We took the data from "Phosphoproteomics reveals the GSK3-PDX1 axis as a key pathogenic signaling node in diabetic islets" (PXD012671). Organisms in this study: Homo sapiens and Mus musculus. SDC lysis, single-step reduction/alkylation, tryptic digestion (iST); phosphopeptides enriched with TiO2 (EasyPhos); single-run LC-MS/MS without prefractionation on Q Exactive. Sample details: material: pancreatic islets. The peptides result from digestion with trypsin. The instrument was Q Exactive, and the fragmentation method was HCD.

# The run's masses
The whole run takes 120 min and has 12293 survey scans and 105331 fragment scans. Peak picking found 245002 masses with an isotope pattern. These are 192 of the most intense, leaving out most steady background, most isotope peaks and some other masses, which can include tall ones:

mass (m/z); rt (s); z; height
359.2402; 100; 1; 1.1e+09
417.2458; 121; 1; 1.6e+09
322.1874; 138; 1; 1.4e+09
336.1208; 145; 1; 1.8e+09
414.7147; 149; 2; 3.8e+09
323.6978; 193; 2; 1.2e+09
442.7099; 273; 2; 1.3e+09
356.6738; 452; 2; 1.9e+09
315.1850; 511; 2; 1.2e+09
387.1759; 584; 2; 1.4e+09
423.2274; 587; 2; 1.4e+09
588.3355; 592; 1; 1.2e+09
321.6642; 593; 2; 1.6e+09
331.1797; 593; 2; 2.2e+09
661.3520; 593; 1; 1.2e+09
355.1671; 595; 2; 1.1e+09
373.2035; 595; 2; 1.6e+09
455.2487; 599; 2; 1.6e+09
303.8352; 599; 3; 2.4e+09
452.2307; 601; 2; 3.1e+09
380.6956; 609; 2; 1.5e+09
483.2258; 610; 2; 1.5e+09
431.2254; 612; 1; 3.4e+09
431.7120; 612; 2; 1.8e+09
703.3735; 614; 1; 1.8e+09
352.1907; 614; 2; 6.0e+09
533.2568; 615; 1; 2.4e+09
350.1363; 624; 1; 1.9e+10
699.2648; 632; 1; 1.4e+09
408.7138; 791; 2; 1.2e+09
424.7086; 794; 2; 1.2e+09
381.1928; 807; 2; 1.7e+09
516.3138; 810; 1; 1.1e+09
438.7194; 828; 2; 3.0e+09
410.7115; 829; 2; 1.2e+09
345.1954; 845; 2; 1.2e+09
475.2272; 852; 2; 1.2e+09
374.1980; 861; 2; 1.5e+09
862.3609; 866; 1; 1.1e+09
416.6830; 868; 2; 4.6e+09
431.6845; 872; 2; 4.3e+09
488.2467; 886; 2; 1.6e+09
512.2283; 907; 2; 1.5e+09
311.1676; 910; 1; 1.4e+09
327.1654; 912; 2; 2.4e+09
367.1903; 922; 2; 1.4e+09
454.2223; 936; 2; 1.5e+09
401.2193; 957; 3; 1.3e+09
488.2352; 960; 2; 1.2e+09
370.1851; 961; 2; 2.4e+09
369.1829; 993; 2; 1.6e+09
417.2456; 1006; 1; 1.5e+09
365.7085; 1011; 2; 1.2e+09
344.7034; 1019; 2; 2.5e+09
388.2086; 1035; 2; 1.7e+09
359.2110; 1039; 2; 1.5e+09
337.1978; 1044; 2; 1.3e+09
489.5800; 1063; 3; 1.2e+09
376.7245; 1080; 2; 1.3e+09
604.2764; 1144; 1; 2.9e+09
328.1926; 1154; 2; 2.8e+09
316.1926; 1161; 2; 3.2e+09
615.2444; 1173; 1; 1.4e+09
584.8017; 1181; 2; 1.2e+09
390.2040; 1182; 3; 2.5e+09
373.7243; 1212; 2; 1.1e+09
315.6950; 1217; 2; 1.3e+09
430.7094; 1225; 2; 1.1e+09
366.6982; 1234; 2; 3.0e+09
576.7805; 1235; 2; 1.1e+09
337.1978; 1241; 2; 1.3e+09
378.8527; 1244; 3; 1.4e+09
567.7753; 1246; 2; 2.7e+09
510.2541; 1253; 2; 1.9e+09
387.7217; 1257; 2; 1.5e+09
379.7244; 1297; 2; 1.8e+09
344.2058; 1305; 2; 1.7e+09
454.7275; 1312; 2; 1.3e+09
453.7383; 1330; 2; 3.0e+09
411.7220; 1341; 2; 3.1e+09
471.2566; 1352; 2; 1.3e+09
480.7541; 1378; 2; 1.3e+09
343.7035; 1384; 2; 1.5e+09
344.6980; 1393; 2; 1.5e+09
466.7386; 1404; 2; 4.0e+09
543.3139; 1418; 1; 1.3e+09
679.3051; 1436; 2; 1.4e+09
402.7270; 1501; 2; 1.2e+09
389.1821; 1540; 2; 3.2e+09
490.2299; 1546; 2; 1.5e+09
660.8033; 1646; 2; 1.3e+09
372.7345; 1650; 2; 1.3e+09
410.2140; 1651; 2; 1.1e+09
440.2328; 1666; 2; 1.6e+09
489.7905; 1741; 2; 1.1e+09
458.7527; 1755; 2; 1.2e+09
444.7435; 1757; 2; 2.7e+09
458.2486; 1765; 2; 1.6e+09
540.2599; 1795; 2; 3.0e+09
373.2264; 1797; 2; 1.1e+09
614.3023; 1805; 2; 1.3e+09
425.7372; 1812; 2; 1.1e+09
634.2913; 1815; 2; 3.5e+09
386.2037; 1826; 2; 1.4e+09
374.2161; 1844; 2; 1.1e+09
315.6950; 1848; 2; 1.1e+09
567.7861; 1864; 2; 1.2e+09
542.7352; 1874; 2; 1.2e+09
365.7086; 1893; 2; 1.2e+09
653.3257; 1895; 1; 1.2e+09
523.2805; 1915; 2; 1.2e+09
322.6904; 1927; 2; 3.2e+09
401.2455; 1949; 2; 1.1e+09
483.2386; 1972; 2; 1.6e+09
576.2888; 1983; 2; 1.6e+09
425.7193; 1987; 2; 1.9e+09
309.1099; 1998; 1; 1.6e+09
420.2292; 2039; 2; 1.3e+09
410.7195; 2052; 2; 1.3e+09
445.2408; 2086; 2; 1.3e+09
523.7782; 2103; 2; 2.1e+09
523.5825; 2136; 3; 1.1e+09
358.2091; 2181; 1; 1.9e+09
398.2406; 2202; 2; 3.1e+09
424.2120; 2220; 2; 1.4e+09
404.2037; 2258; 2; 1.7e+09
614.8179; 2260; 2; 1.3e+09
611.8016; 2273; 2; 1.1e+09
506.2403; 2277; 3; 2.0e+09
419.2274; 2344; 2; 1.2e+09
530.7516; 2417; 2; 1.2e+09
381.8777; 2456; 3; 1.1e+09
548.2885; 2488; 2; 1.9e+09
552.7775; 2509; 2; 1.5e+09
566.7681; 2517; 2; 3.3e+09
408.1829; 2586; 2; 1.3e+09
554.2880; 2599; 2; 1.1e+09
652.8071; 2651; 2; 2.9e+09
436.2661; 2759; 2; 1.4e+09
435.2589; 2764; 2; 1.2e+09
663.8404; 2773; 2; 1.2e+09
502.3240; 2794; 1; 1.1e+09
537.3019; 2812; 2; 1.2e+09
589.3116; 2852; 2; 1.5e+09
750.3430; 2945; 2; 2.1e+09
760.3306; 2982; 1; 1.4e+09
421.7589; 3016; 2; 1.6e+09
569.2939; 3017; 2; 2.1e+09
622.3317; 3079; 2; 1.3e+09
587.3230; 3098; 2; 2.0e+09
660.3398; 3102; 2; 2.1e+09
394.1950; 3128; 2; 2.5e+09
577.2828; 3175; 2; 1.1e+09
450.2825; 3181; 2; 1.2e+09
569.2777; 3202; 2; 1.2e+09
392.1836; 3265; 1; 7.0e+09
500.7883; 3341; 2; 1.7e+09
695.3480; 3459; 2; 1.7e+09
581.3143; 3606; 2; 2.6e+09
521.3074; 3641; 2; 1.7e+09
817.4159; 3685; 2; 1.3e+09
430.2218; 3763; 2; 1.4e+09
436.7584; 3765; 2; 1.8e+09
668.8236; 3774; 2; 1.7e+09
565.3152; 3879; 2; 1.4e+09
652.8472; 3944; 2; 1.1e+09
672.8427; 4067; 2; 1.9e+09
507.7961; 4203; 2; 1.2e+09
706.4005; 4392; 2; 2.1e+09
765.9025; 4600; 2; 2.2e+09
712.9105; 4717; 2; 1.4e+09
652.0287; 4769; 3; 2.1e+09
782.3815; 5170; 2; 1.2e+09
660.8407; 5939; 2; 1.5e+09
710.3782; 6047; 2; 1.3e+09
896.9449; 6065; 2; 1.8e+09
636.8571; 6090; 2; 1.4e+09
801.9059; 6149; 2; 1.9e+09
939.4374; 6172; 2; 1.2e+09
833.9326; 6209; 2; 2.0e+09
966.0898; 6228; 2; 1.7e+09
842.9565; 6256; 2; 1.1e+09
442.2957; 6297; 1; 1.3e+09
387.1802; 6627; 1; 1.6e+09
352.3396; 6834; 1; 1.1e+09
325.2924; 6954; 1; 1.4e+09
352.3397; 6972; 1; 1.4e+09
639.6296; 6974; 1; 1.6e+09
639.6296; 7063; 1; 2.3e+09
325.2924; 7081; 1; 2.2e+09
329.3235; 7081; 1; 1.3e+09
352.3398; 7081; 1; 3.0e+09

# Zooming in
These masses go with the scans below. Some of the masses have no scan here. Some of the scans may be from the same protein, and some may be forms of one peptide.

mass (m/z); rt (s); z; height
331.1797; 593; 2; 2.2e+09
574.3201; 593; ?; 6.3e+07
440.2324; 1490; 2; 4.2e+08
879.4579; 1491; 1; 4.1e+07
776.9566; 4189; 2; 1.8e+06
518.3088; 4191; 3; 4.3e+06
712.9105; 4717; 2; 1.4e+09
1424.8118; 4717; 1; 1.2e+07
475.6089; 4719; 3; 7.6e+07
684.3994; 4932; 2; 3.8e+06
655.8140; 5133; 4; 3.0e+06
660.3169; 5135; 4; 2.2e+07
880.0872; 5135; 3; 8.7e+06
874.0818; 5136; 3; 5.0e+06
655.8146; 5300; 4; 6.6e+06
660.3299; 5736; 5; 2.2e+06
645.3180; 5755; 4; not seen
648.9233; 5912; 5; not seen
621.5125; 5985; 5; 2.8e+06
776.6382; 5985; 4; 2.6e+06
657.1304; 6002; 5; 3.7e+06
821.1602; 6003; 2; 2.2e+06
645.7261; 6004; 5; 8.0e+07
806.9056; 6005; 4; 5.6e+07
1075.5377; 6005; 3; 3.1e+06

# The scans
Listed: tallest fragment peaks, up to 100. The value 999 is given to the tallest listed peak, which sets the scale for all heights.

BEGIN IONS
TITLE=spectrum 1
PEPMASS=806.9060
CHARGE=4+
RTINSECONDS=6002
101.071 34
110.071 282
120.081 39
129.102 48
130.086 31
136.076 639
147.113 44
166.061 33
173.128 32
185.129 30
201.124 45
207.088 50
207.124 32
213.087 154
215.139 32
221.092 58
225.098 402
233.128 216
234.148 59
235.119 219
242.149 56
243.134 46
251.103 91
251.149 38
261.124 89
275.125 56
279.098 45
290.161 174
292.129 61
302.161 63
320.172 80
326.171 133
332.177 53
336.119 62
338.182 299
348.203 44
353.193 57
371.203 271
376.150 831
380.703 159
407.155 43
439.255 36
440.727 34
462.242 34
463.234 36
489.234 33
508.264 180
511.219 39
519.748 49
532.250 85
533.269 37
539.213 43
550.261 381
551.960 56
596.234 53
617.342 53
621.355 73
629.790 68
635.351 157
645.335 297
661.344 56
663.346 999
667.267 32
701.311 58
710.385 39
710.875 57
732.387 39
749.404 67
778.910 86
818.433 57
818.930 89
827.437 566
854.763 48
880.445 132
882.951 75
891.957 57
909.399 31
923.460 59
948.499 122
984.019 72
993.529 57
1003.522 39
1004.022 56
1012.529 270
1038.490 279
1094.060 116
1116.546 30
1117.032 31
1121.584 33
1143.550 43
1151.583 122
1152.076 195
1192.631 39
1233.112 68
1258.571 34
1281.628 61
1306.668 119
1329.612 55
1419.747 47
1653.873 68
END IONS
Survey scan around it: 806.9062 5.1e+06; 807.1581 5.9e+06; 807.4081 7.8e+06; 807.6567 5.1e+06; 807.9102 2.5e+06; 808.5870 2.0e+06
First choice: HSLPDLPYDYGALEPHINAQIMQLHHSK
Posterior probability: 0.99
Source protein: Superoxide dismutase [Mn], mitochondrial (SOD2, P04179)
Fragment ions:
663.346,b6
376.150,PYD internal
136.076,imm. Y
827.437,y14++
225.098,b2
550.261,b5
338.182,b3
645.335,b6-H2O
110.071,imm. H
1038.490,b9
371.203,y3
1012.529,y18++
235.119,PH internal
233.128,PY-CO internal
1152.076,y20++ M+1
508.264,y4
380.703,b7++
635.351,a6
213.087,PD internal
326.171,LPD internal
880.445,y7
1151.583,y20++
948.499,y16++
1306.668,y11
1094.060,y19++
251.103,YD-CO internal
818.930,y14-NH3++
261.124,PY internal
778.910,y13++
532.250,b5-H2O
320.172,b3-H2O
882.951,y15-H2O++
984.019,y17++
1653.873,y14
629.790,b11++
1233.112,y21++
749.404,y6
336.119,DYG internal
292.129,YGA internal
1281.628,y22++
234.148,y2
923.460,b8
701.311,PDLPYD internal
221.092,YG internal
818.433,y14-H2O++
993.529,y8
353.193,y3-H2O
891.957,y15++
551.960,y14+++
275.125,HH internal
661.344,PHINAQ internal
242.149,QI internal
1004.022,y18-NH3++
1329.612,b12
596.234,PYDYG internal
332.177,b6++
207.088,b2-H2O
519.748,b9++
129.102,y1-H2O
854.763,y22+++
1419.747,y12
243.134,LE internal
279.098,YD internal
201.124,SL internal
147.113,y1
348.203,PHI internal
407.155,DYGA internal
539.213,PYDY internal
1192.631,y10
1003.522,y18-H2O++
710.385,y12++
251.149,HI internal
439.255,LPDL internal
101.071,imm. Q
1258.571,b11
440.727,y7++
489.234,DLPY internal
1121.584,y9
207.124,PH-CO internal
215.139,LE-CO internal
173.128,SL-CO internal
130.086,y1-NH3
185.129,AL internal
1116.546,b20++

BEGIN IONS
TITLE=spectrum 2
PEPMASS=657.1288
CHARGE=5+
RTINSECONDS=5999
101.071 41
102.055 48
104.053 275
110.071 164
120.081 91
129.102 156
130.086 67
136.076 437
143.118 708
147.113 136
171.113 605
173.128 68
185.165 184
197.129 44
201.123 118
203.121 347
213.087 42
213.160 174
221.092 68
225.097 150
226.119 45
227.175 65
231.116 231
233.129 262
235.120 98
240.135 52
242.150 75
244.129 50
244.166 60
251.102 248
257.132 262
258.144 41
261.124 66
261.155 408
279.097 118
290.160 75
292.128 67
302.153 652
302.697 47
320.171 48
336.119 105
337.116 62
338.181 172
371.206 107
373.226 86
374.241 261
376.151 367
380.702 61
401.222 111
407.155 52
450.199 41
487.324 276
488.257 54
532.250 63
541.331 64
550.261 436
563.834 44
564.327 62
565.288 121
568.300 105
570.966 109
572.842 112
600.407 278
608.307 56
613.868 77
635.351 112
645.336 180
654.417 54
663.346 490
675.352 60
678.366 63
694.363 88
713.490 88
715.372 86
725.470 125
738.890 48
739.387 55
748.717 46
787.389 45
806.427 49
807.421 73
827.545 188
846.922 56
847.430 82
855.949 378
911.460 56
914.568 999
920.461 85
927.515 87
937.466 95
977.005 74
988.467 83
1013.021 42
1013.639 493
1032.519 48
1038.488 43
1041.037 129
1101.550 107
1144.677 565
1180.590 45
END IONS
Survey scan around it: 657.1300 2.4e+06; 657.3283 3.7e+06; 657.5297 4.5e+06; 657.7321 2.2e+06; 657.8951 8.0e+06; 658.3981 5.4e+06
Relative to scan 1, the neutral mass is about 57.01 Da heavier. Recurring here: scan 1's b2, b3, b5, b6, b7++, b9, y1 and y3. Shifted by that mass, divided by the ion's charge: that scan's y4 to 565.288, y6 to 806.427, y7 to 937.466, y12++ to 738.890, y13++ to 807.421.
First choice: HSLPDLPYDYGALEPHINAQIMQLH(+57.02)HSK
Posterior probability: 0.75
Could also be: HSLPDLPYDYGALEPHINAQIMQLHH(+57.02)SK (0.10)
Source protein: Superoxide dismutase [Mn], mitochondrial (SOD2, P04179)
Fragment ions, taking the likeliest candidate:
663.346,b6
136.076,imm. Y
550.261,b5
855.949,y14++
376.151,PYD internal
104.053,imm. M
645.336,b6-H2O
338.181,b3
110.071,imm. H
129.102,y1-H2O
225.097,b2
147.113,y1
1041.037,y18++
565.288,y4
635.351,a6
570.966,y14+++
371.206,y3
336.119,DYG internal
937.466,y7
694.363,y18+++
920.461,y15++
847.430,y14-NH3++
242.150,GAL internal
977.005,y16++
807.421,y13++
130.086,y1-NH3
292.128,YGA internal
532.250,b5-H2O
678.366,y5
380.702,b7++
675.352,y17+++
911.460,y23+++
739.387,y12++ M+1
407.155,DYGA internal
806.427,y6
102.055,imm. E
738.890,y12++
1032.519,y18-NH3++
320.171,b3-H2O
748.717,y19+++
1038.488,b9
101.071,imm. Q

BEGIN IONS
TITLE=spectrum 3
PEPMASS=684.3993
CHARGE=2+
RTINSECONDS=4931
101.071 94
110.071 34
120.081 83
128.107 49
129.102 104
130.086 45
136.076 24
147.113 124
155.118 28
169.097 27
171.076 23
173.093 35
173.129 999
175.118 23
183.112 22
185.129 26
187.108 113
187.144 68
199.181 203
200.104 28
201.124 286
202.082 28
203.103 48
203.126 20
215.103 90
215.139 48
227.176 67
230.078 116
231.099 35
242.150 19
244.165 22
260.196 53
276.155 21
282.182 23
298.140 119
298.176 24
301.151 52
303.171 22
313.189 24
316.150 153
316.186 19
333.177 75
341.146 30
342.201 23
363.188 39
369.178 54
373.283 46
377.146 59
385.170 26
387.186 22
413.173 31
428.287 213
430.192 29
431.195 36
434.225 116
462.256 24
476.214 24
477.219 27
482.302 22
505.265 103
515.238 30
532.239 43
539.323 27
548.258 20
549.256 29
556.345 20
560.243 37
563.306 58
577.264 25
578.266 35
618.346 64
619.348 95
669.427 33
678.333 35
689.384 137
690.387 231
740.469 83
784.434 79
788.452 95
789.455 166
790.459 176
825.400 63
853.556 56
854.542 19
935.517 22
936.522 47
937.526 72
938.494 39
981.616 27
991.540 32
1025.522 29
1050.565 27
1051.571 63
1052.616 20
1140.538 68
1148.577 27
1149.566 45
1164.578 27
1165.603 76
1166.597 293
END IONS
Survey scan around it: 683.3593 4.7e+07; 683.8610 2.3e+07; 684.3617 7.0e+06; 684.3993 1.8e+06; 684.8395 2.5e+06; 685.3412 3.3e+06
First choice: DVTAQIALQPALK
Posterior probability: 0.99
Source protein: Superoxide dismutase [Mn], mitochondrial (SOD2, P04179)
Fragment ions:
428.287,y4
316.150,b3
147.113,y1
298.140,b3-H2O
187.108,a2
129.102,y1-H2O
101.071,imm. Q
215.103,b2
740.469,y7
853.556,y8
369.178,b4-H2O
260.196,y2
130.086,y1-NH3
669.427,y6
515.238,b5
539.323,y5-NH3
981.616,y9
387.186,b4
556.345,y5

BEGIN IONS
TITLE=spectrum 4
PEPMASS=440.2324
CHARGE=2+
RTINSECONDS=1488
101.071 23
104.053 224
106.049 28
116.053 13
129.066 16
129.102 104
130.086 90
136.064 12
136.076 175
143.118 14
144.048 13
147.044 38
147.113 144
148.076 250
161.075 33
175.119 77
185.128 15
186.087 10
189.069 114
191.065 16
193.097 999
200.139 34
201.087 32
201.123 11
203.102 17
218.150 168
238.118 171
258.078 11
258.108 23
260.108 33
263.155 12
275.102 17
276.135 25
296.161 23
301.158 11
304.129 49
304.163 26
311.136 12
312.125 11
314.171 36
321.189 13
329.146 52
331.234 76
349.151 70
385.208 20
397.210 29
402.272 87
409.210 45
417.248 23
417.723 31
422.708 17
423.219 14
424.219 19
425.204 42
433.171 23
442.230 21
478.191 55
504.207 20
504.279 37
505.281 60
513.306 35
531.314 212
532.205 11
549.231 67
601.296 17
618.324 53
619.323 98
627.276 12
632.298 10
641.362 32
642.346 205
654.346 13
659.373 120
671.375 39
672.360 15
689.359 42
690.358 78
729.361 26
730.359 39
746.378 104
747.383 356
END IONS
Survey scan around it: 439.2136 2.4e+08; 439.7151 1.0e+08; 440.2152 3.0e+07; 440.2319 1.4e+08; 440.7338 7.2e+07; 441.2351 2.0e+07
First choice: (+57.02)-YQEALAK
Posterior probability: 0.90
Source protein: Superoxide dismutase [Mn], mitochondrial (SOD2, P04179)
Fragment ions:
193.097,a1
531.314,y5
642.346,y6-NH3
136.076,imm. Y
218.150,y2
147.113,y1
659.373,y6
129.102,y1-H2O
130.086,y1-NH3
402.272,y4
331.234,y3
349.151,b2
549.231,b4
478.191,b3
329.146,QEA internal
314.171,EAL internal
513.306,y5-H2O
200.139,y2-H2O
641.362,y6-H2O
201.087,EA internal
296.161,EAL-H2O internal
101.071,imm. Q
258.108,QE internal
442.230,QEAL internal
385.208,EALA internal
185.128,AL internal
321.189,y6-H2O++
311.136,QEA-H2O internal
532.205,b4-NH3
201.123,y2-NH3

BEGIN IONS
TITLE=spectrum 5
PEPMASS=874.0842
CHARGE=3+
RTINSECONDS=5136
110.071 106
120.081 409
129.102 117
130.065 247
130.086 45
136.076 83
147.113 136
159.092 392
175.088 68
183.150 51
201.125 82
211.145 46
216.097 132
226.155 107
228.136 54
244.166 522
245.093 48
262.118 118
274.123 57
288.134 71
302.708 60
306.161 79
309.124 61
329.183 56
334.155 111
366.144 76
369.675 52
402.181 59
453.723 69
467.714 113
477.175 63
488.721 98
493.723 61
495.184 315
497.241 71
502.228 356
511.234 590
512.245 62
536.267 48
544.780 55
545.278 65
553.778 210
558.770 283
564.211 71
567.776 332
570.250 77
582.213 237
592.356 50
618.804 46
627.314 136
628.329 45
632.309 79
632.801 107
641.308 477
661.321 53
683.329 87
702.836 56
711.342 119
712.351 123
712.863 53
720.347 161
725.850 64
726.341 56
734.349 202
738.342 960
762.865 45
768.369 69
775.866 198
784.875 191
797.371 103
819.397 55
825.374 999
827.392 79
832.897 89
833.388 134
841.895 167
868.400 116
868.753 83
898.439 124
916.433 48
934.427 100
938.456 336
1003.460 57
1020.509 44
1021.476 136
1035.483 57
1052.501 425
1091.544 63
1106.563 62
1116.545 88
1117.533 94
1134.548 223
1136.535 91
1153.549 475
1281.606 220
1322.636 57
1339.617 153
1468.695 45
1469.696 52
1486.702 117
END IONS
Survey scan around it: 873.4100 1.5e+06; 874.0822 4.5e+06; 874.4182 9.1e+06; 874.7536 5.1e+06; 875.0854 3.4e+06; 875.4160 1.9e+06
First choice: FNGGGHINHSIFWTNLSPN(-17.03)GGGEPK
Posterior probability: 0.70
Source protein: Superoxide dismutase [Mn], mitochondrial (SOD2, P04179), if the peptide is right
Fragment ions:
825.374,y9
738.342,y8
511.234,b10++
244.166,y2
641.308,b12++
1153.549,y12
1052.501,y11
120.081,imm. F
159.092,imm. W
502.228,b10-H2O++
938.456,y10
567.776,b11++
495.184,PN(-17.03)GGGE internal
558.770,b11-H2O++
1134.548,b11
1281.606,b12
734.349,b13++
775.866,b14-H2O++
784.875,b14++
841.895,b15++
1339.617,y13
147.113,y1
833.388,b15-NH3++
216.097,TN internal
898.439,b16++
262.118,b2
1486.702,y14
129.102,y1-H2O
868.400,precursor-NH3+++
467.714,b9++
334.155,FW internal
632.801,b12-NH3++
226.155,y2-H2O
110.071,imm. H
797.371,b8
934.427,b9
1136.535,y12-NH3
832.897,b15-H2O++
1116.545,b11-H2O
683.329,b7
201.125,SI internal
306.161,FW-CO internal
632.309,b12-H2O++
366.144,PN(-17.03)GGG internal
288.134,WT internal
1035.483,y11-NH3
1003.460,b10-H2O
329.183,TNL internal
228.136,IN internal
661.321,y13-H2O++
369.675,y8++
1469.696,y14-H2O M+1
245.093,b2-NH3
130.086,y1-NH3
1468.695,y14-H2O

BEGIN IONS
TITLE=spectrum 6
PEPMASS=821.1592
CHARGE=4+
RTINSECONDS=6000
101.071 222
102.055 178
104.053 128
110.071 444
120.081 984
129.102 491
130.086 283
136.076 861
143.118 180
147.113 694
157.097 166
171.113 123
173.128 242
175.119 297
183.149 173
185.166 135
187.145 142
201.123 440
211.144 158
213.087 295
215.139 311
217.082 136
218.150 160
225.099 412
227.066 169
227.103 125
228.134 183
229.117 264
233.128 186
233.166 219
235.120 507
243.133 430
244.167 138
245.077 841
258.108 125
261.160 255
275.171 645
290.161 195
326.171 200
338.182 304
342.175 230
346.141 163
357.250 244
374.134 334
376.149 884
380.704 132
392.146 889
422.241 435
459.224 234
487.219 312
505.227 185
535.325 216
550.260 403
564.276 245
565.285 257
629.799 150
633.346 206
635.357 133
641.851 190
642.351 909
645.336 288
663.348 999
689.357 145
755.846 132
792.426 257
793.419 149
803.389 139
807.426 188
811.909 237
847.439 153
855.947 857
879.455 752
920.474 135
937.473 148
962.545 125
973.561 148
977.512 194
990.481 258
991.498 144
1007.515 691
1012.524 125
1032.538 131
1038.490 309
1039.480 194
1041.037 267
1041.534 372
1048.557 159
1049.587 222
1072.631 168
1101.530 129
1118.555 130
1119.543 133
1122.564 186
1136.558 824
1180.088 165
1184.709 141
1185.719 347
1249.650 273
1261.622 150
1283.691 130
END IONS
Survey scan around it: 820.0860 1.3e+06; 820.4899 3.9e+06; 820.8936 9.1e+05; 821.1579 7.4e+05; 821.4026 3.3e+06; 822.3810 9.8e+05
First choice: HSLPDLPYDYGALEPHINAQIMQLH(+57.02)HSK
Posterior probability: 0.35
Could also be: HSLPDLPYDYGALEPHINAQIMQLHH(+57.02)SK (0.35)
Source protein: Superoxide dismutase [Mn], mitochondrial (SOD2, P04179), if the peptide is right
Fragment ions, taking the likeliest candidate:
663.348,b6
376.149,PYD internal
136.076,imm. Y
855.947,y14++
147.113,y1
129.102,y1-H2O
110.071,imm. H
225.099,b2
550.260,b5
1041.534,y18++ M+1
1038.490,b9
338.182,b3
645.336,b6-H2O
130.086,y1-NH3
1249.650,y10
1041.037,y18++
565.285,y4
101.071,imm. Q
326.171,LPD internal
807.426,y13++
1122.564,y19++
102.055,imm. E
1180.088,y20++
847.439,y14-NH3++
629.799,b11++
1261.622,y21++
937.473,y7
920.474,y15++
635.357,a6
380.704,b7++
1032.538,y8-H2O
104.053,imm. M
1012.524,y17++

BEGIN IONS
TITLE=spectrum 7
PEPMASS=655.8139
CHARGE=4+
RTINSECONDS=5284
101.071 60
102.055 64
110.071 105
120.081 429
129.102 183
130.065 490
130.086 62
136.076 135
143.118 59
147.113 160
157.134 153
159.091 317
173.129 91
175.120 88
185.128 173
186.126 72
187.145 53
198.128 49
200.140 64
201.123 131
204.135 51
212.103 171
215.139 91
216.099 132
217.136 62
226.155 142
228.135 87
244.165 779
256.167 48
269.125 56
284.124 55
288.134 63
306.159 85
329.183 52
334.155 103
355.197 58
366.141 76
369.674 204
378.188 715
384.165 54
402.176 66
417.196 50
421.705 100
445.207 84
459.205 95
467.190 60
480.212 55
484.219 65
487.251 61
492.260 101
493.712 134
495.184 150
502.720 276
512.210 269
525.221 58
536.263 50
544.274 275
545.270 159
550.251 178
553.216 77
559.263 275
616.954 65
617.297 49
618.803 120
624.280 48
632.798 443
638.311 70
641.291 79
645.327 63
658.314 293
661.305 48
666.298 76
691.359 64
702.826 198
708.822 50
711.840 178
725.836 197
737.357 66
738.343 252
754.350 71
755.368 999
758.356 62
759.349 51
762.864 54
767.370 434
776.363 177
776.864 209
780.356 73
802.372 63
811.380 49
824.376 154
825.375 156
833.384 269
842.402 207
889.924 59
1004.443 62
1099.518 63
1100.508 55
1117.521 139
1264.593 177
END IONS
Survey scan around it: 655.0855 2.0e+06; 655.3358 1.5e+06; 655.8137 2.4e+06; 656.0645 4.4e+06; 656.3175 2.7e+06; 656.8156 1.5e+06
First choice: FN(-17.03)GGGHINHSIFWTNLSPNGGGEPK
Posterior probability: 0.60
Could also be: FNGGGHIN(-17.03)HSIFWTNLSPNGGGEPK (0.05)
Source protein: Superoxide dismutase [Mn], mitochondrial (SOD2, P04179), if the peptide is right
Fragment ions, taking the likeliest candidate:
755.368,y8
244.165,y2
378.188,y8++
632.798,b12++
120.081,imm. F
159.091,imm. W
658.314,y7
502.720,b10++
544.274,y6
559.263,b11++
833.384,b15++
512.210,PNGGGE internal
738.343,y8-NH3
776.864,b14++ M+1
842.402,y9
369.674,y8-NH3++
725.836,b13++
129.102,y1-H2O
550.251,b11-H2O++
1264.593,b12
776.363,b14++
212.103,PN internal
147.113,y1
825.375,b24+++
226.155,y2-H2O
1117.521,b11
493.712,b10-H2O++
216.099,TN internal
201.123,SI internal
110.071,imm. H
334.155,FW internal
421.705,y9++
459.205,b9++
173.129,SI-CO internal
228.135,IN internal
306.159,FW-CO internal
641.291,y7-NH3
553.216,b6
666.298,b7
402.176,WTN internal
737.357,y8-H2O
200.140,IN-CO internal
102.055,imm. E
288.134,WT internal
1099.518,b11-H2O
130.086,y1-NH3
1004.443,b10
487.251,y5
889.924,b16++
355.197,y3-H2O
525.221,a6
269.125,PNG internal
284.124,GEP internal
384.165,WTN-H2O internal
329.183,TNL internal
624.280,b12-NH3++

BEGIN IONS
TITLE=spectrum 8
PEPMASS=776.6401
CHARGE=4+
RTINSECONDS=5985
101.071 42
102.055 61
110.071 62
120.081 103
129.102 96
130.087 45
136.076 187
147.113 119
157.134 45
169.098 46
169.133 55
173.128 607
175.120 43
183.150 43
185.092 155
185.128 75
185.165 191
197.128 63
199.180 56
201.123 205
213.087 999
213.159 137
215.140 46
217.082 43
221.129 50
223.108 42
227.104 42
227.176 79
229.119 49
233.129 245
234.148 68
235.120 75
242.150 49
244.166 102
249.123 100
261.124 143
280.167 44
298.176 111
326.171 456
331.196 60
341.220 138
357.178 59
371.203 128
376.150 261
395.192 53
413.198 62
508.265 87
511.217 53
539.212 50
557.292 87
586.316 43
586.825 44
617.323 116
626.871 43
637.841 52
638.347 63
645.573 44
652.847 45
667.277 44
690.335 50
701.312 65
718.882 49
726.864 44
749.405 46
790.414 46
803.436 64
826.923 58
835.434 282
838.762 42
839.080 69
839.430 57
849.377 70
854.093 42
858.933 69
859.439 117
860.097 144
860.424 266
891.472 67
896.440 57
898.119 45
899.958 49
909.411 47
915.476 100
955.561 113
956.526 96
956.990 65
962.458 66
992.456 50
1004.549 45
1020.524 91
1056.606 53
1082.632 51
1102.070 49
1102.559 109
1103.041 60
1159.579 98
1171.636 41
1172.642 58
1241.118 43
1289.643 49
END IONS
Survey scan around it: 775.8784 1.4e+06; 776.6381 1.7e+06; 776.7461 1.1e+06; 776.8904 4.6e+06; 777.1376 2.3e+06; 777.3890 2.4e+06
Compared with scan 1, the neutral mass is about 121.06 Da lighter. Recurring here: that scan's y1, y2, y3, y4 and y6.
First choice: SLPDLPYDYGALEPHINAQIM(+15.99)QLHHSK
Posterior probability: 0.98
Source protein: Superoxide dismutase [Mn], mitochondrial (SOD2, P04179)
Fragment ions:
173.128,a2
326.171,LPD internal
835.434,y14++
860.424,y22+++ M+1
376.150,PYD internal
201.123,b2
136.076,imm. Y
860.097,y22+++
371.203,y3
147.113,y1
298.176,b3
1159.579,y20++
129.102,y1-H2O
1020.524,y18++
557.292,y14+++
508.265,y4
234.148,y2
701.312,PDLPYD internal
803.436,y14-CH4SO++
110.071,imm. H
413.198,b4
102.055,imm. E
826.923,y14-NH3++
896.440,y7
395.192,b4-H2O
539.212,PYDY internal
242.150,GAL internal
899.958,y15++
1102.070,y19++
1289.643,y22++
749.405,y6
130.087,y1-NH3
667.277,PYDYGA internal
280.167,b3-H2O
1241.118,y21++
101.071,imm. Q

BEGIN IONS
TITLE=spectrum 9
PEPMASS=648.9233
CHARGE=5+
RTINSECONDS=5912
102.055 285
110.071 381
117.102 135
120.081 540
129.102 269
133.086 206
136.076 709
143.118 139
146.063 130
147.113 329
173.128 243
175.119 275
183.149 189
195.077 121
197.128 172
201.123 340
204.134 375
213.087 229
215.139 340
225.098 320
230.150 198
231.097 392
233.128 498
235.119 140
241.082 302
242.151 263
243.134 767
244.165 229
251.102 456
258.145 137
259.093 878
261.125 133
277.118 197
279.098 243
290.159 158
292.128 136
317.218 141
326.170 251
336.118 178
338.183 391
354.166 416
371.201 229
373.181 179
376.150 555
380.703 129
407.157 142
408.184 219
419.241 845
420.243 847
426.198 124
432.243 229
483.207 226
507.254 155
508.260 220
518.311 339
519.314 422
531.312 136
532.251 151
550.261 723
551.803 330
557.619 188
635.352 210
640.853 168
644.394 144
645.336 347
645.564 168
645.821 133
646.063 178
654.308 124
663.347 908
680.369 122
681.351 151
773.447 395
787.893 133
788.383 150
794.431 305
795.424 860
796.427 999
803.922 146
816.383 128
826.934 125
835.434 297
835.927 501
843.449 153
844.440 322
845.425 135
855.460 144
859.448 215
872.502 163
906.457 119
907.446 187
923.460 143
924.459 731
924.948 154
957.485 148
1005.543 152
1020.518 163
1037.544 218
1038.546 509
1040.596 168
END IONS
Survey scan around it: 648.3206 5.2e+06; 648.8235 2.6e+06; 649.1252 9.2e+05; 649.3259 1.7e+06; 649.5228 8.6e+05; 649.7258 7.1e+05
First choice: HSLPDLPYDYGALEPHINAQIM(+15.99)QLHHSK
Posterior probability: 0.35
Source protein: Superoxide dismutase [Mn], mitochondrial (SOD2, P04179), if the peptide is right
Fragment ions:
663.347,b6
550.261,b5
136.076,imm. Y
338.183,b3
110.071,imm. H
645.336,b6-H2O
147.113,y1
225.098,b2
835.434,y14++
102.055,imm. E
129.102,y1-H2O
371.201,y3
508.260,y4
635.352,a6
1020.518,y18++
532.251,b5-H2O
923.460,b8
380.703,b7++

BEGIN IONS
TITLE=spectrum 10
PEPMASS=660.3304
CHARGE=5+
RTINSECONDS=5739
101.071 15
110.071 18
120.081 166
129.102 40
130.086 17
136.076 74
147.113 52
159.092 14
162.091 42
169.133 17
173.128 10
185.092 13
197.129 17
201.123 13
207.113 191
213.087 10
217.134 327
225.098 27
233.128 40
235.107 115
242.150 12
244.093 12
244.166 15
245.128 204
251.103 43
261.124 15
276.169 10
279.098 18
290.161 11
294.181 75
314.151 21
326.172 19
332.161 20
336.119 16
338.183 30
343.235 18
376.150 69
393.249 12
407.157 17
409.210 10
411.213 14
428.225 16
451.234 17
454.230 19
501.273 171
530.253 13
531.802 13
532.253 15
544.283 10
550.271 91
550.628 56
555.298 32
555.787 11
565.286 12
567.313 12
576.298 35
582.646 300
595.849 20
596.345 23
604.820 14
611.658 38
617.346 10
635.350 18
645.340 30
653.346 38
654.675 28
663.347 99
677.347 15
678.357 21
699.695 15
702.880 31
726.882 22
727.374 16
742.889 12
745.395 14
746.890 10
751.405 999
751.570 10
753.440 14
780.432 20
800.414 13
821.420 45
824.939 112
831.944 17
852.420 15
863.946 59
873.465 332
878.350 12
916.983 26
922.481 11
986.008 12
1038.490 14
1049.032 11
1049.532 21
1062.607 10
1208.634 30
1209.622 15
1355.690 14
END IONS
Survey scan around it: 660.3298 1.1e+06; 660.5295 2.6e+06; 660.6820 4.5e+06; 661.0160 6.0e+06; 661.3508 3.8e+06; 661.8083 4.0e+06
First choice: HSLPDLPYDYGALEPHINAQIM(+15.99)QLHH(+57.02)SK
Posterior probability: 0.35
Source protein: Superoxide dismutase [Mn], mitochondrial (SOD2, P04179), if the peptide is right
Fragment ions:
663.347,b6
136.076,imm. Y
863.946,y14++
147.113,y1
129.102,y1-H2O
576.298,y14+++
645.340,b6-H2O
338.183,b3
225.098,b2
1049.532,y8-NH3
635.350,a6
110.071,imm. H
130.086,y1-NH3
831.944,y14-CH4SO++
428.225,y3
101.071,imm. Q
532.253,b5-H2O
699.695,y18+++
1038.490,b9
565.286,y4
1049.032,y18++
746.890,y12++

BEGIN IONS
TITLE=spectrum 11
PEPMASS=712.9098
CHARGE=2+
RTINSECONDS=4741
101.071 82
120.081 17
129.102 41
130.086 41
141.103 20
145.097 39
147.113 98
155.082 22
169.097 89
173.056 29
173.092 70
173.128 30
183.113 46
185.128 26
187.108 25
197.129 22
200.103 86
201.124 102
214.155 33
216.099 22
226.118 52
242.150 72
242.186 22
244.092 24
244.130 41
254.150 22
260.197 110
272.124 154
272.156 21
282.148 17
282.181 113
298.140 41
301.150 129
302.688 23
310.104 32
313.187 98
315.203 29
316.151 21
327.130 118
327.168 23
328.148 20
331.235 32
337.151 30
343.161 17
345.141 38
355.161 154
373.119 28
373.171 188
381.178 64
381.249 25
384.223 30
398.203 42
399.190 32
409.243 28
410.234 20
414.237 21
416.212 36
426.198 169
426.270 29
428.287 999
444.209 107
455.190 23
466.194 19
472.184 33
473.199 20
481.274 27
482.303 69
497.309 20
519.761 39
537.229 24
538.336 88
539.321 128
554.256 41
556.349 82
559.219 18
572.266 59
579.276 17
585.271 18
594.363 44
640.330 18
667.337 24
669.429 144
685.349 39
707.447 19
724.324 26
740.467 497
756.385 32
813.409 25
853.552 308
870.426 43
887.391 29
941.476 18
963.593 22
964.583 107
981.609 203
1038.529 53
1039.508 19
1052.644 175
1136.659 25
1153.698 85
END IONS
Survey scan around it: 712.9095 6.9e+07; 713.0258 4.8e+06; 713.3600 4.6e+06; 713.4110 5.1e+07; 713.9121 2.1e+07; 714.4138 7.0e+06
Against scan 3, the neutral mass is about 57.02 Da heavier. The peaks in common include scan 3's y1, y2, y4, y5, y6, y7, y8 and y9. Shifted by that mass: scan 3's b2 to 272.124 (b3 here), b3 to 373.171 (b4 here), b4 to 444.209 (b5 here), b5 to 572.266 (b6 here).
First choice: GDVTAQIALQPALK
Posterior probability: 0.99
Source protein: Superoxide dismutase [Mn], mitochondrial (SOD2, P04179)
Fragment ions:
428.287,y4
740.467,y7
853.552,y8
981.609,y9
373.171,b4
1052.644,y10
426.198,b5-H2O
272.124,b3
355.161,b4-H2O
669.429,y6
301.150,TAQ internal
539.321,y5-NH3
282.181,PAL internal
260.197,y2
964.583,y9-NH3
444.209,b5
201.124,VT internal
313.187,AQI internal
147.113,y1
169.097,PA internal
200.103,AQ internal
1153.698,y11
101.071,imm. Q
556.349,y5
242.150,QI internal
173.092,TA internal
572.266,b6
226.118,QP internal
183.113,VT-H2O internal
554.256,b6-H2O
130.086,y1-NH3
129.102,y1-H2O
244.130,a3
298.140,DVT-H2O internal
685.349,b7
145.097,TA-CO internal
416.212,a5
214.155,QI-CO internal
331.235,y3
756.385,b8
384.223,AQIA internal
173.128,VT-CO internal
426.270,QIAL internal
173.056,b2
185.128,IA internal
1136.659,y11-NH3
667.337,b7-H2O
242.186,y2-H2O
155.082,TA-H2O internal
316.151,DVT internal
414.237,TAQI internal
141.103,PA-CO internal

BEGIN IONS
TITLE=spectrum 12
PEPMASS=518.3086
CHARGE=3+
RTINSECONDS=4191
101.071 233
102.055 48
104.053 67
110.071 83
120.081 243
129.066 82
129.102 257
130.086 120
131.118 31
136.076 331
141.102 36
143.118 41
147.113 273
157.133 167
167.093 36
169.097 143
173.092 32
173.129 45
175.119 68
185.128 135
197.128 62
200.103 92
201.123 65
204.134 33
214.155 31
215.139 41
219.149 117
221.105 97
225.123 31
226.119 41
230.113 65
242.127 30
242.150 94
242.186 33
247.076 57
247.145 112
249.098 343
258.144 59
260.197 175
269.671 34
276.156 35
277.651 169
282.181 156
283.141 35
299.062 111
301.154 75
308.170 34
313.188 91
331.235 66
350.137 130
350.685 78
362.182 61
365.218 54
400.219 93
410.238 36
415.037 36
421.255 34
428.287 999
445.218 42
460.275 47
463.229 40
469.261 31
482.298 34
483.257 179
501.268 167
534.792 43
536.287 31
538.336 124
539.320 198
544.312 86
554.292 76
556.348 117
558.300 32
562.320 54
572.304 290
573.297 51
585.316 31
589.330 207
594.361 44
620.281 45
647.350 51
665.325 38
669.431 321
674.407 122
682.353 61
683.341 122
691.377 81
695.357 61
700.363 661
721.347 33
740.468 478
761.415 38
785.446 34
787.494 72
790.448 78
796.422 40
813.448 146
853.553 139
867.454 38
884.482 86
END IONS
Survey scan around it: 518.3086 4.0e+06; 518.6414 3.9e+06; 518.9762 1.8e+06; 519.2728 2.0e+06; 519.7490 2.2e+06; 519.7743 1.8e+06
Compared with scan 11, the neutral mass is about 128.10 Da heavier. The peaks in common include scan 11's y1, y2, y3, y4, y5, y6, y7 and y8. Shifted by that mass: that scan's b2 to 301.154 (b3 here), b3 to 400.219 (b4 here), b4 to 501.268 (b5 here), b5 to 572.304 (b6 here), b6 to 700.363 (b7 here).
First choice: KGDVTAQIALQPALK
Posterior probability: 0.99
Source protein: Superoxide dismutase [Mn], mitochondrial (SOD2, P04179)
Fragment ions:
428.287,y4
700.363,b7
740.468,y7
669.431,y6
572.304,b6
147.113,y1
129.102,y1-H2O
101.071,imm. Q
539.320,y5-NH3
483.257,b5-H2O
260.197,y2
277.651,b6-H2O++
501.268,b5
157.133,IA-CO internal
282.181,PAL internal
813.448,b8
169.097,b2-NH3
853.553,y8
185.128,IA internal
683.341,b7-NH3
130.086,y1-NH3
556.348,y5
242.150,QI internal
400.219,b4
200.103,AQ internal
313.188,AQI internal
544.312,a6
884.482,b9
350.685,b7++
554.292,b6-H2O
301.154,b3
331.235,y3
201.123,VT internal
682.353,b7-H2O
173.129,VT-CO internal
226.119,QP internal
796.422,b8-NH3
867.454,b9-NH3
410.238,ALQP internal
283.141,b3-H2O
242.186,y2-H2O
173.092,TA internal
214.155,QI-CO internal

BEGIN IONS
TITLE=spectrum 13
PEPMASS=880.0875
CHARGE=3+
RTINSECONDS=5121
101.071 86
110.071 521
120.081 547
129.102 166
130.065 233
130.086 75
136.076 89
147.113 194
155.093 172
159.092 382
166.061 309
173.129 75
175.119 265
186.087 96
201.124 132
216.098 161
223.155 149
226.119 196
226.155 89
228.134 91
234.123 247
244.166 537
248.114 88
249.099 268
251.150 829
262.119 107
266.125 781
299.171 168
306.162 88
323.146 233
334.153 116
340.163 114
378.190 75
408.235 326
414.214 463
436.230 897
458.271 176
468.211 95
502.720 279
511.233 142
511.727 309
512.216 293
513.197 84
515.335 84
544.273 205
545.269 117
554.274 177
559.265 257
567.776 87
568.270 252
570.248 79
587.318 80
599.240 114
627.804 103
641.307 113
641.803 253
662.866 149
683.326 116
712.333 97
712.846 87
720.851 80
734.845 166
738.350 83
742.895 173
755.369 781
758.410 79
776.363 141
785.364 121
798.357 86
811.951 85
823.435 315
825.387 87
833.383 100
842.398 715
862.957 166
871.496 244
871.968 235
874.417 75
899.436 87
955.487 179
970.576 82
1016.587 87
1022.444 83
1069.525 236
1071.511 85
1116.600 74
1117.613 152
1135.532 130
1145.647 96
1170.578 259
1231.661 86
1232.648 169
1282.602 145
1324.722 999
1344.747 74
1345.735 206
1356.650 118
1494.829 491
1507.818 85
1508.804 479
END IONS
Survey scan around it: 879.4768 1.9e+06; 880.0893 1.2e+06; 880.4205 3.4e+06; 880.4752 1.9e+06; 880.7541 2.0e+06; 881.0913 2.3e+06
First choice: FNGGGHIN(+0.98)HSIFWTNLSPNGGGEPK
Posterior probability: 0.95
Source protein: Superoxide dismutase [Mn], mitochondrial (SOD2, P04179)
Fragment ions:
755.369,y8
842.398,y9
120.081,imm. F
244.166,y2
110.071,imm. H
159.092,imm. W
511.727,b10++
502.720,b10-H2O++
1170.578,y12
559.265,b11-H2O++
641.803,b12++
568.270,b11++
234.123,a2
1069.525,y11
544.273,y6
147.113,y1
955.487,y10
734.845,b13++
129.102,y1-H2O
1282.602,b12
776.363,b14-H2O++
1135.532,b11
785.364,b14++
1356.650,y13
683.326,b7
262.119,b2
833.383,b15-H2O++
468.211,b9++
226.155,y2-H2O
798.357,b8
1022.444,b10
738.350,y8-NH3
570.248,b6
378.190,y8++
130.086,y1-NH3
874.417,precursor-NH3+++

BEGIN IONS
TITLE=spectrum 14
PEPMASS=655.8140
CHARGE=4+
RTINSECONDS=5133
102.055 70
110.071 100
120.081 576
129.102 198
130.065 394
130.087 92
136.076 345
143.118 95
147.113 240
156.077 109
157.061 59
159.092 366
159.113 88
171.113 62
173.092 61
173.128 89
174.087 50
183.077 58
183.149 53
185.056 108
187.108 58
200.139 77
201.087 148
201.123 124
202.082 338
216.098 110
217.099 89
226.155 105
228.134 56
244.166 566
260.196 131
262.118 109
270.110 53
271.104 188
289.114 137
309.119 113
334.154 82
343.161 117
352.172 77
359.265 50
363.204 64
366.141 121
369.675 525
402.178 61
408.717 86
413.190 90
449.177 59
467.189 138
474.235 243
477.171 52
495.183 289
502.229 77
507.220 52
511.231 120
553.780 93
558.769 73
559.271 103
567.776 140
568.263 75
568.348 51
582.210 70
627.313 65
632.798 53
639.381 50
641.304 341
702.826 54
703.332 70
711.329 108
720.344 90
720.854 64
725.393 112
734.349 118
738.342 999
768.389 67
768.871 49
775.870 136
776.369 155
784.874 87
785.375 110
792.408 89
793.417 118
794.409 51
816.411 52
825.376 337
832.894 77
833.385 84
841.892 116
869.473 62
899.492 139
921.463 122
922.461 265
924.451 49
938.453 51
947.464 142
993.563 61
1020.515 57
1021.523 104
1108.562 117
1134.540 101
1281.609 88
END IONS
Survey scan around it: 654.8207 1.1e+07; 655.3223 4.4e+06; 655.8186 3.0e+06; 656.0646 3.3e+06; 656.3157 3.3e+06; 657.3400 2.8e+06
Relative to scan 13, this peptide measures about 18.01 Da lighter. The peaks in common include that scan's b2, y1 and y2.
First choice: FNGGGHINHSIFWTNLSPN(-17.03)GGGEPK
Posterior probability: 0.70
Source protein: Superoxide dismutase [Mn], mitochondrial (SOD2, P04179), if the peptide is right
Fragment ions:
738.342,y8
120.081,imm. F
244.166,y2
369.675,y8++
159.092,imm. W
641.304,b12++
825.376,y9
495.183,PN(-17.03)GGGE internal
147.113,y1
129.102,y1-H2O
776.369,b14-NH3++
567.776,b11++
775.870,b14-H2O++
201.123,SI internal
366.141,PN(-17.03)GGG internal
511.231,b10++
734.349,b13++
841.892,b15++
309.119,PN(-17.03)GG internal
216.098,TN internal
785.375,b14++ M+1
262.118,b2
226.155,y2-H2O
1134.540,b11
110.071,imm. H
130.087,y1-NH3
413.190,y9++
173.128,SI-CO internal
1281.609,b12
784.874,b14++
833.385,b15-NH3++
334.154,FW internal
502.229,b10-H2O++
200.139,IN-CO internal
832.894,b15-H2O++
558.769,b11-H2O++
102.055,imm. E
402.178,WTN internal
187.108,y3++
228.134,IN internal
632.798,b12-NH3++
938.453,y10

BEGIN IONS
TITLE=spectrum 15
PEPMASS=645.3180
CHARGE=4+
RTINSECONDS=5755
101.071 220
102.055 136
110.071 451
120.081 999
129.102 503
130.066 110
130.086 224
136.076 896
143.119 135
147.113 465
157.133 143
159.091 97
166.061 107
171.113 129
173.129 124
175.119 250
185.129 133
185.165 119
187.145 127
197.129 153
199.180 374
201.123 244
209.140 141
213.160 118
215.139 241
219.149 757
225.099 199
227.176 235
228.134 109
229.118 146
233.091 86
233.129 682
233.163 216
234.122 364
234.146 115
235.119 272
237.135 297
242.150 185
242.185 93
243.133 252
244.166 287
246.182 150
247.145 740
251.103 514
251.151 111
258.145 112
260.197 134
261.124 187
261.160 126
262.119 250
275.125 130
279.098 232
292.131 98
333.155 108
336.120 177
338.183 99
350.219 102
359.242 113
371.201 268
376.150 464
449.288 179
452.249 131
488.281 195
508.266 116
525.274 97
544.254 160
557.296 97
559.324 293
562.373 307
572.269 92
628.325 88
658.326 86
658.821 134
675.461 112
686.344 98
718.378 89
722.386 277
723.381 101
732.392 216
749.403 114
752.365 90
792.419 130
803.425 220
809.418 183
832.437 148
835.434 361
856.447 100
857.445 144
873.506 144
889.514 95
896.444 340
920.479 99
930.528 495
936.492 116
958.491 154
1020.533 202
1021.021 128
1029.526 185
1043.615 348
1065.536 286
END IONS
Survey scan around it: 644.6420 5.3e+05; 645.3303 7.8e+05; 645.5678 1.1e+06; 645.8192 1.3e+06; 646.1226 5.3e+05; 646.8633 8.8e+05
Compared with scan 8, the neutral mass is about 525.29 Da lighter. The peaks in common include scan 8's y2, y3, y4, y6, y7, y14++, y14+++ and y18++.
First choice: PYDYGALEPHINAQIM(+15.99)QLHHSK
Posterior probability: 0.99
Source protein: Superoxide dismutase [Mn], mitochondrial (SOD2, P04179)
Fragment ions:
136.076,imm. Y
233.129,a2
129.102,y1-H2O
147.113,y1
376.150,b3
110.071,imm. H
835.434,y14++
896.444,y7
371.201,y3
130.086,y1-NH3
101.071,imm. Q
732.392,y6-NH3
1020.533,y18++
261.124,b2
242.150,GAL internal
336.120,DYG internal
102.055,imm. E
508.266,y4
234.146,y2
749.403,y6
292.131,YGA internal
557.296,y14+++
572.269,b10++
718.378,y12++

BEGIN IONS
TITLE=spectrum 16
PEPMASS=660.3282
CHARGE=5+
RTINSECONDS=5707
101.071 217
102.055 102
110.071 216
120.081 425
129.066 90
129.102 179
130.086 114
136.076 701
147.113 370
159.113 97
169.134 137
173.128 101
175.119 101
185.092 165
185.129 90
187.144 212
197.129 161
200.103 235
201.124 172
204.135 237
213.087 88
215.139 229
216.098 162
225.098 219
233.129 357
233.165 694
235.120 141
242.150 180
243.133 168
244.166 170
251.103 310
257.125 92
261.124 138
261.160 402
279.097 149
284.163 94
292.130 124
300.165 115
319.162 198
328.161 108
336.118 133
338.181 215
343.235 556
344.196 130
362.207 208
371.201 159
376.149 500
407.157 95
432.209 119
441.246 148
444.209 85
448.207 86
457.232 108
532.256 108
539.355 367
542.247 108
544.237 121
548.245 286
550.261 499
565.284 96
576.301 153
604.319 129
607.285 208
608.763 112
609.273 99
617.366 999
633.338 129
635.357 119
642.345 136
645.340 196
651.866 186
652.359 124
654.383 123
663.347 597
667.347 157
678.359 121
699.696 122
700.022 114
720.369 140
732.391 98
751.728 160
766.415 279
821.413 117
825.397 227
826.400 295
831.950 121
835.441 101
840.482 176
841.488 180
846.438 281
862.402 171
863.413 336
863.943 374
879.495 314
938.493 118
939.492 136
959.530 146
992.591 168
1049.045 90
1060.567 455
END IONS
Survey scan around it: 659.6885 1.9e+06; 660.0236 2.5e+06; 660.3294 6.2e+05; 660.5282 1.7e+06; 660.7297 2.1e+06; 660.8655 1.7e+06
First choice: HSLPDLPYDYGALEPHINAQIM(+15.99)QLH(+57.02)HSK
Posterior probability: 0.30
Source protein: Superoxide dismutase [Mn], mitochondrial (SOD2, P04179), if the peptide is right
Fragment ions:
136.076,imm. Y
663.347,b6
376.149,PYD internal
550.261,b5
863.943,y14++
147.113,y1
225.098,b2
101.071,imm. Q
110.071,imm. H
338.181,b3
645.340,b6-H2O
242.150,GAL internal
129.102,y1-H2O
371.201,y3
576.301,y14+++
336.118,DYG internal
292.130,YGA internal
699.696,y18+++
678.359,y5
831.950,y14-CH4SO++
130.086,y1-NH3
532.256,b5-H2O
102.055,imm. E
565.284,y4
407.157,DYGA internal
1049.045,y18++

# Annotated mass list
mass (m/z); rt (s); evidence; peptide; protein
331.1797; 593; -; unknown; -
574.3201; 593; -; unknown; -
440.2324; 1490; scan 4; (+57.02)-YQEALAK; SOD2
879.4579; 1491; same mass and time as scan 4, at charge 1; (+57.02)-YQEALAK; SOD2
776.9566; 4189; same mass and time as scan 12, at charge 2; KGDVTAQIALQPALK; SOD2
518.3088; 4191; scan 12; KGDVTAQIALQPALK; SOD2
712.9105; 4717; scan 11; GDVTAQIALQPALK; SOD2
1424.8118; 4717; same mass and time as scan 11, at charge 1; GDVTAQIALQPALK; SOD2
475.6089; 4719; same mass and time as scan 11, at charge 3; GDVTAQIALQPALK; SOD2
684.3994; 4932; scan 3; DVTAQIALQPALK; SOD2
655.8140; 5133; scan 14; FNGGGHINHSIFWTNLSPN(-17.03)GGGEPK (uncertain); SOD2, if the peptide is right
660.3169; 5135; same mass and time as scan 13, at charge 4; FNGGGHIN(+0.98)HSIFWTNLSPNGGGEPK; SOD2
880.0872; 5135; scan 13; FNGGGHIN(+0.98)HSIFWTNLSPNGGGEPK; SOD2
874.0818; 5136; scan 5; FNGGGHINHSIFWTNLSPN(-17.03)GGGEPK (uncertain); SOD2, if the peptide is right
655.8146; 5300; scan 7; FN(-17.03)GGGHINHSIFWTNLSPNGGGEPK (uncertain); SOD2, if the peptide is right
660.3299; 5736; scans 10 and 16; HSLPDLPYDYGALEPHINAQIM(+15.99)QLHH(+57.02)SK (only a guess); SOD2, if the peptide is right
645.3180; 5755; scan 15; PYDYGALEPHINAQIM(+15.99)QLHHSK; SOD2
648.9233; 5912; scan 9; HSLPDLPYDYGALEPHINAQIM(+15.99)QLHHSK (only a guess); SOD2, if the peptide is right
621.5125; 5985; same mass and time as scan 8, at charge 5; SLPDLPYDYGALEPHINAQIM(+15.99)QLHHSK; SOD2
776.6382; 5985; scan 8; SLPDLPYDYGALEPHINAQIM(+15.99)QLHHSK; SOD2
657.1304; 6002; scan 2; HSLPDLPYDYGALEPHINAQIMQLH(+57.02)HSK (site uncertain); SOD2
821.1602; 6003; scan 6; HSLPDLPYDYGALEPHINAQIMQLH(+57.02)HSK (only a guess); SOD2, if the peptide is right
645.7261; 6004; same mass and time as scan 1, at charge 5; HSLPDLPYDYGALEPHINAQIMQLHHSK; SOD2
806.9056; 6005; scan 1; HSLPDLPYDYGALEPHINAQIMQLHHSK; SOD2
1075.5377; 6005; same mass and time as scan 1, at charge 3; HSLPDLPYDYGALEPHINAQIMQLHHSK; SOD2

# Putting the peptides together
- Scans 1, 2, 3, 4, 8, 11, 12, 13 and 15: 8 peptides of Superoxide dismutase [Mn], mitochondrial (SOD2, P04179). These scans cover residues 26-53 and 69-114 of its 222 residues. Scans 5, 6, 7, 9, 10, 14 and 16 may belong here too.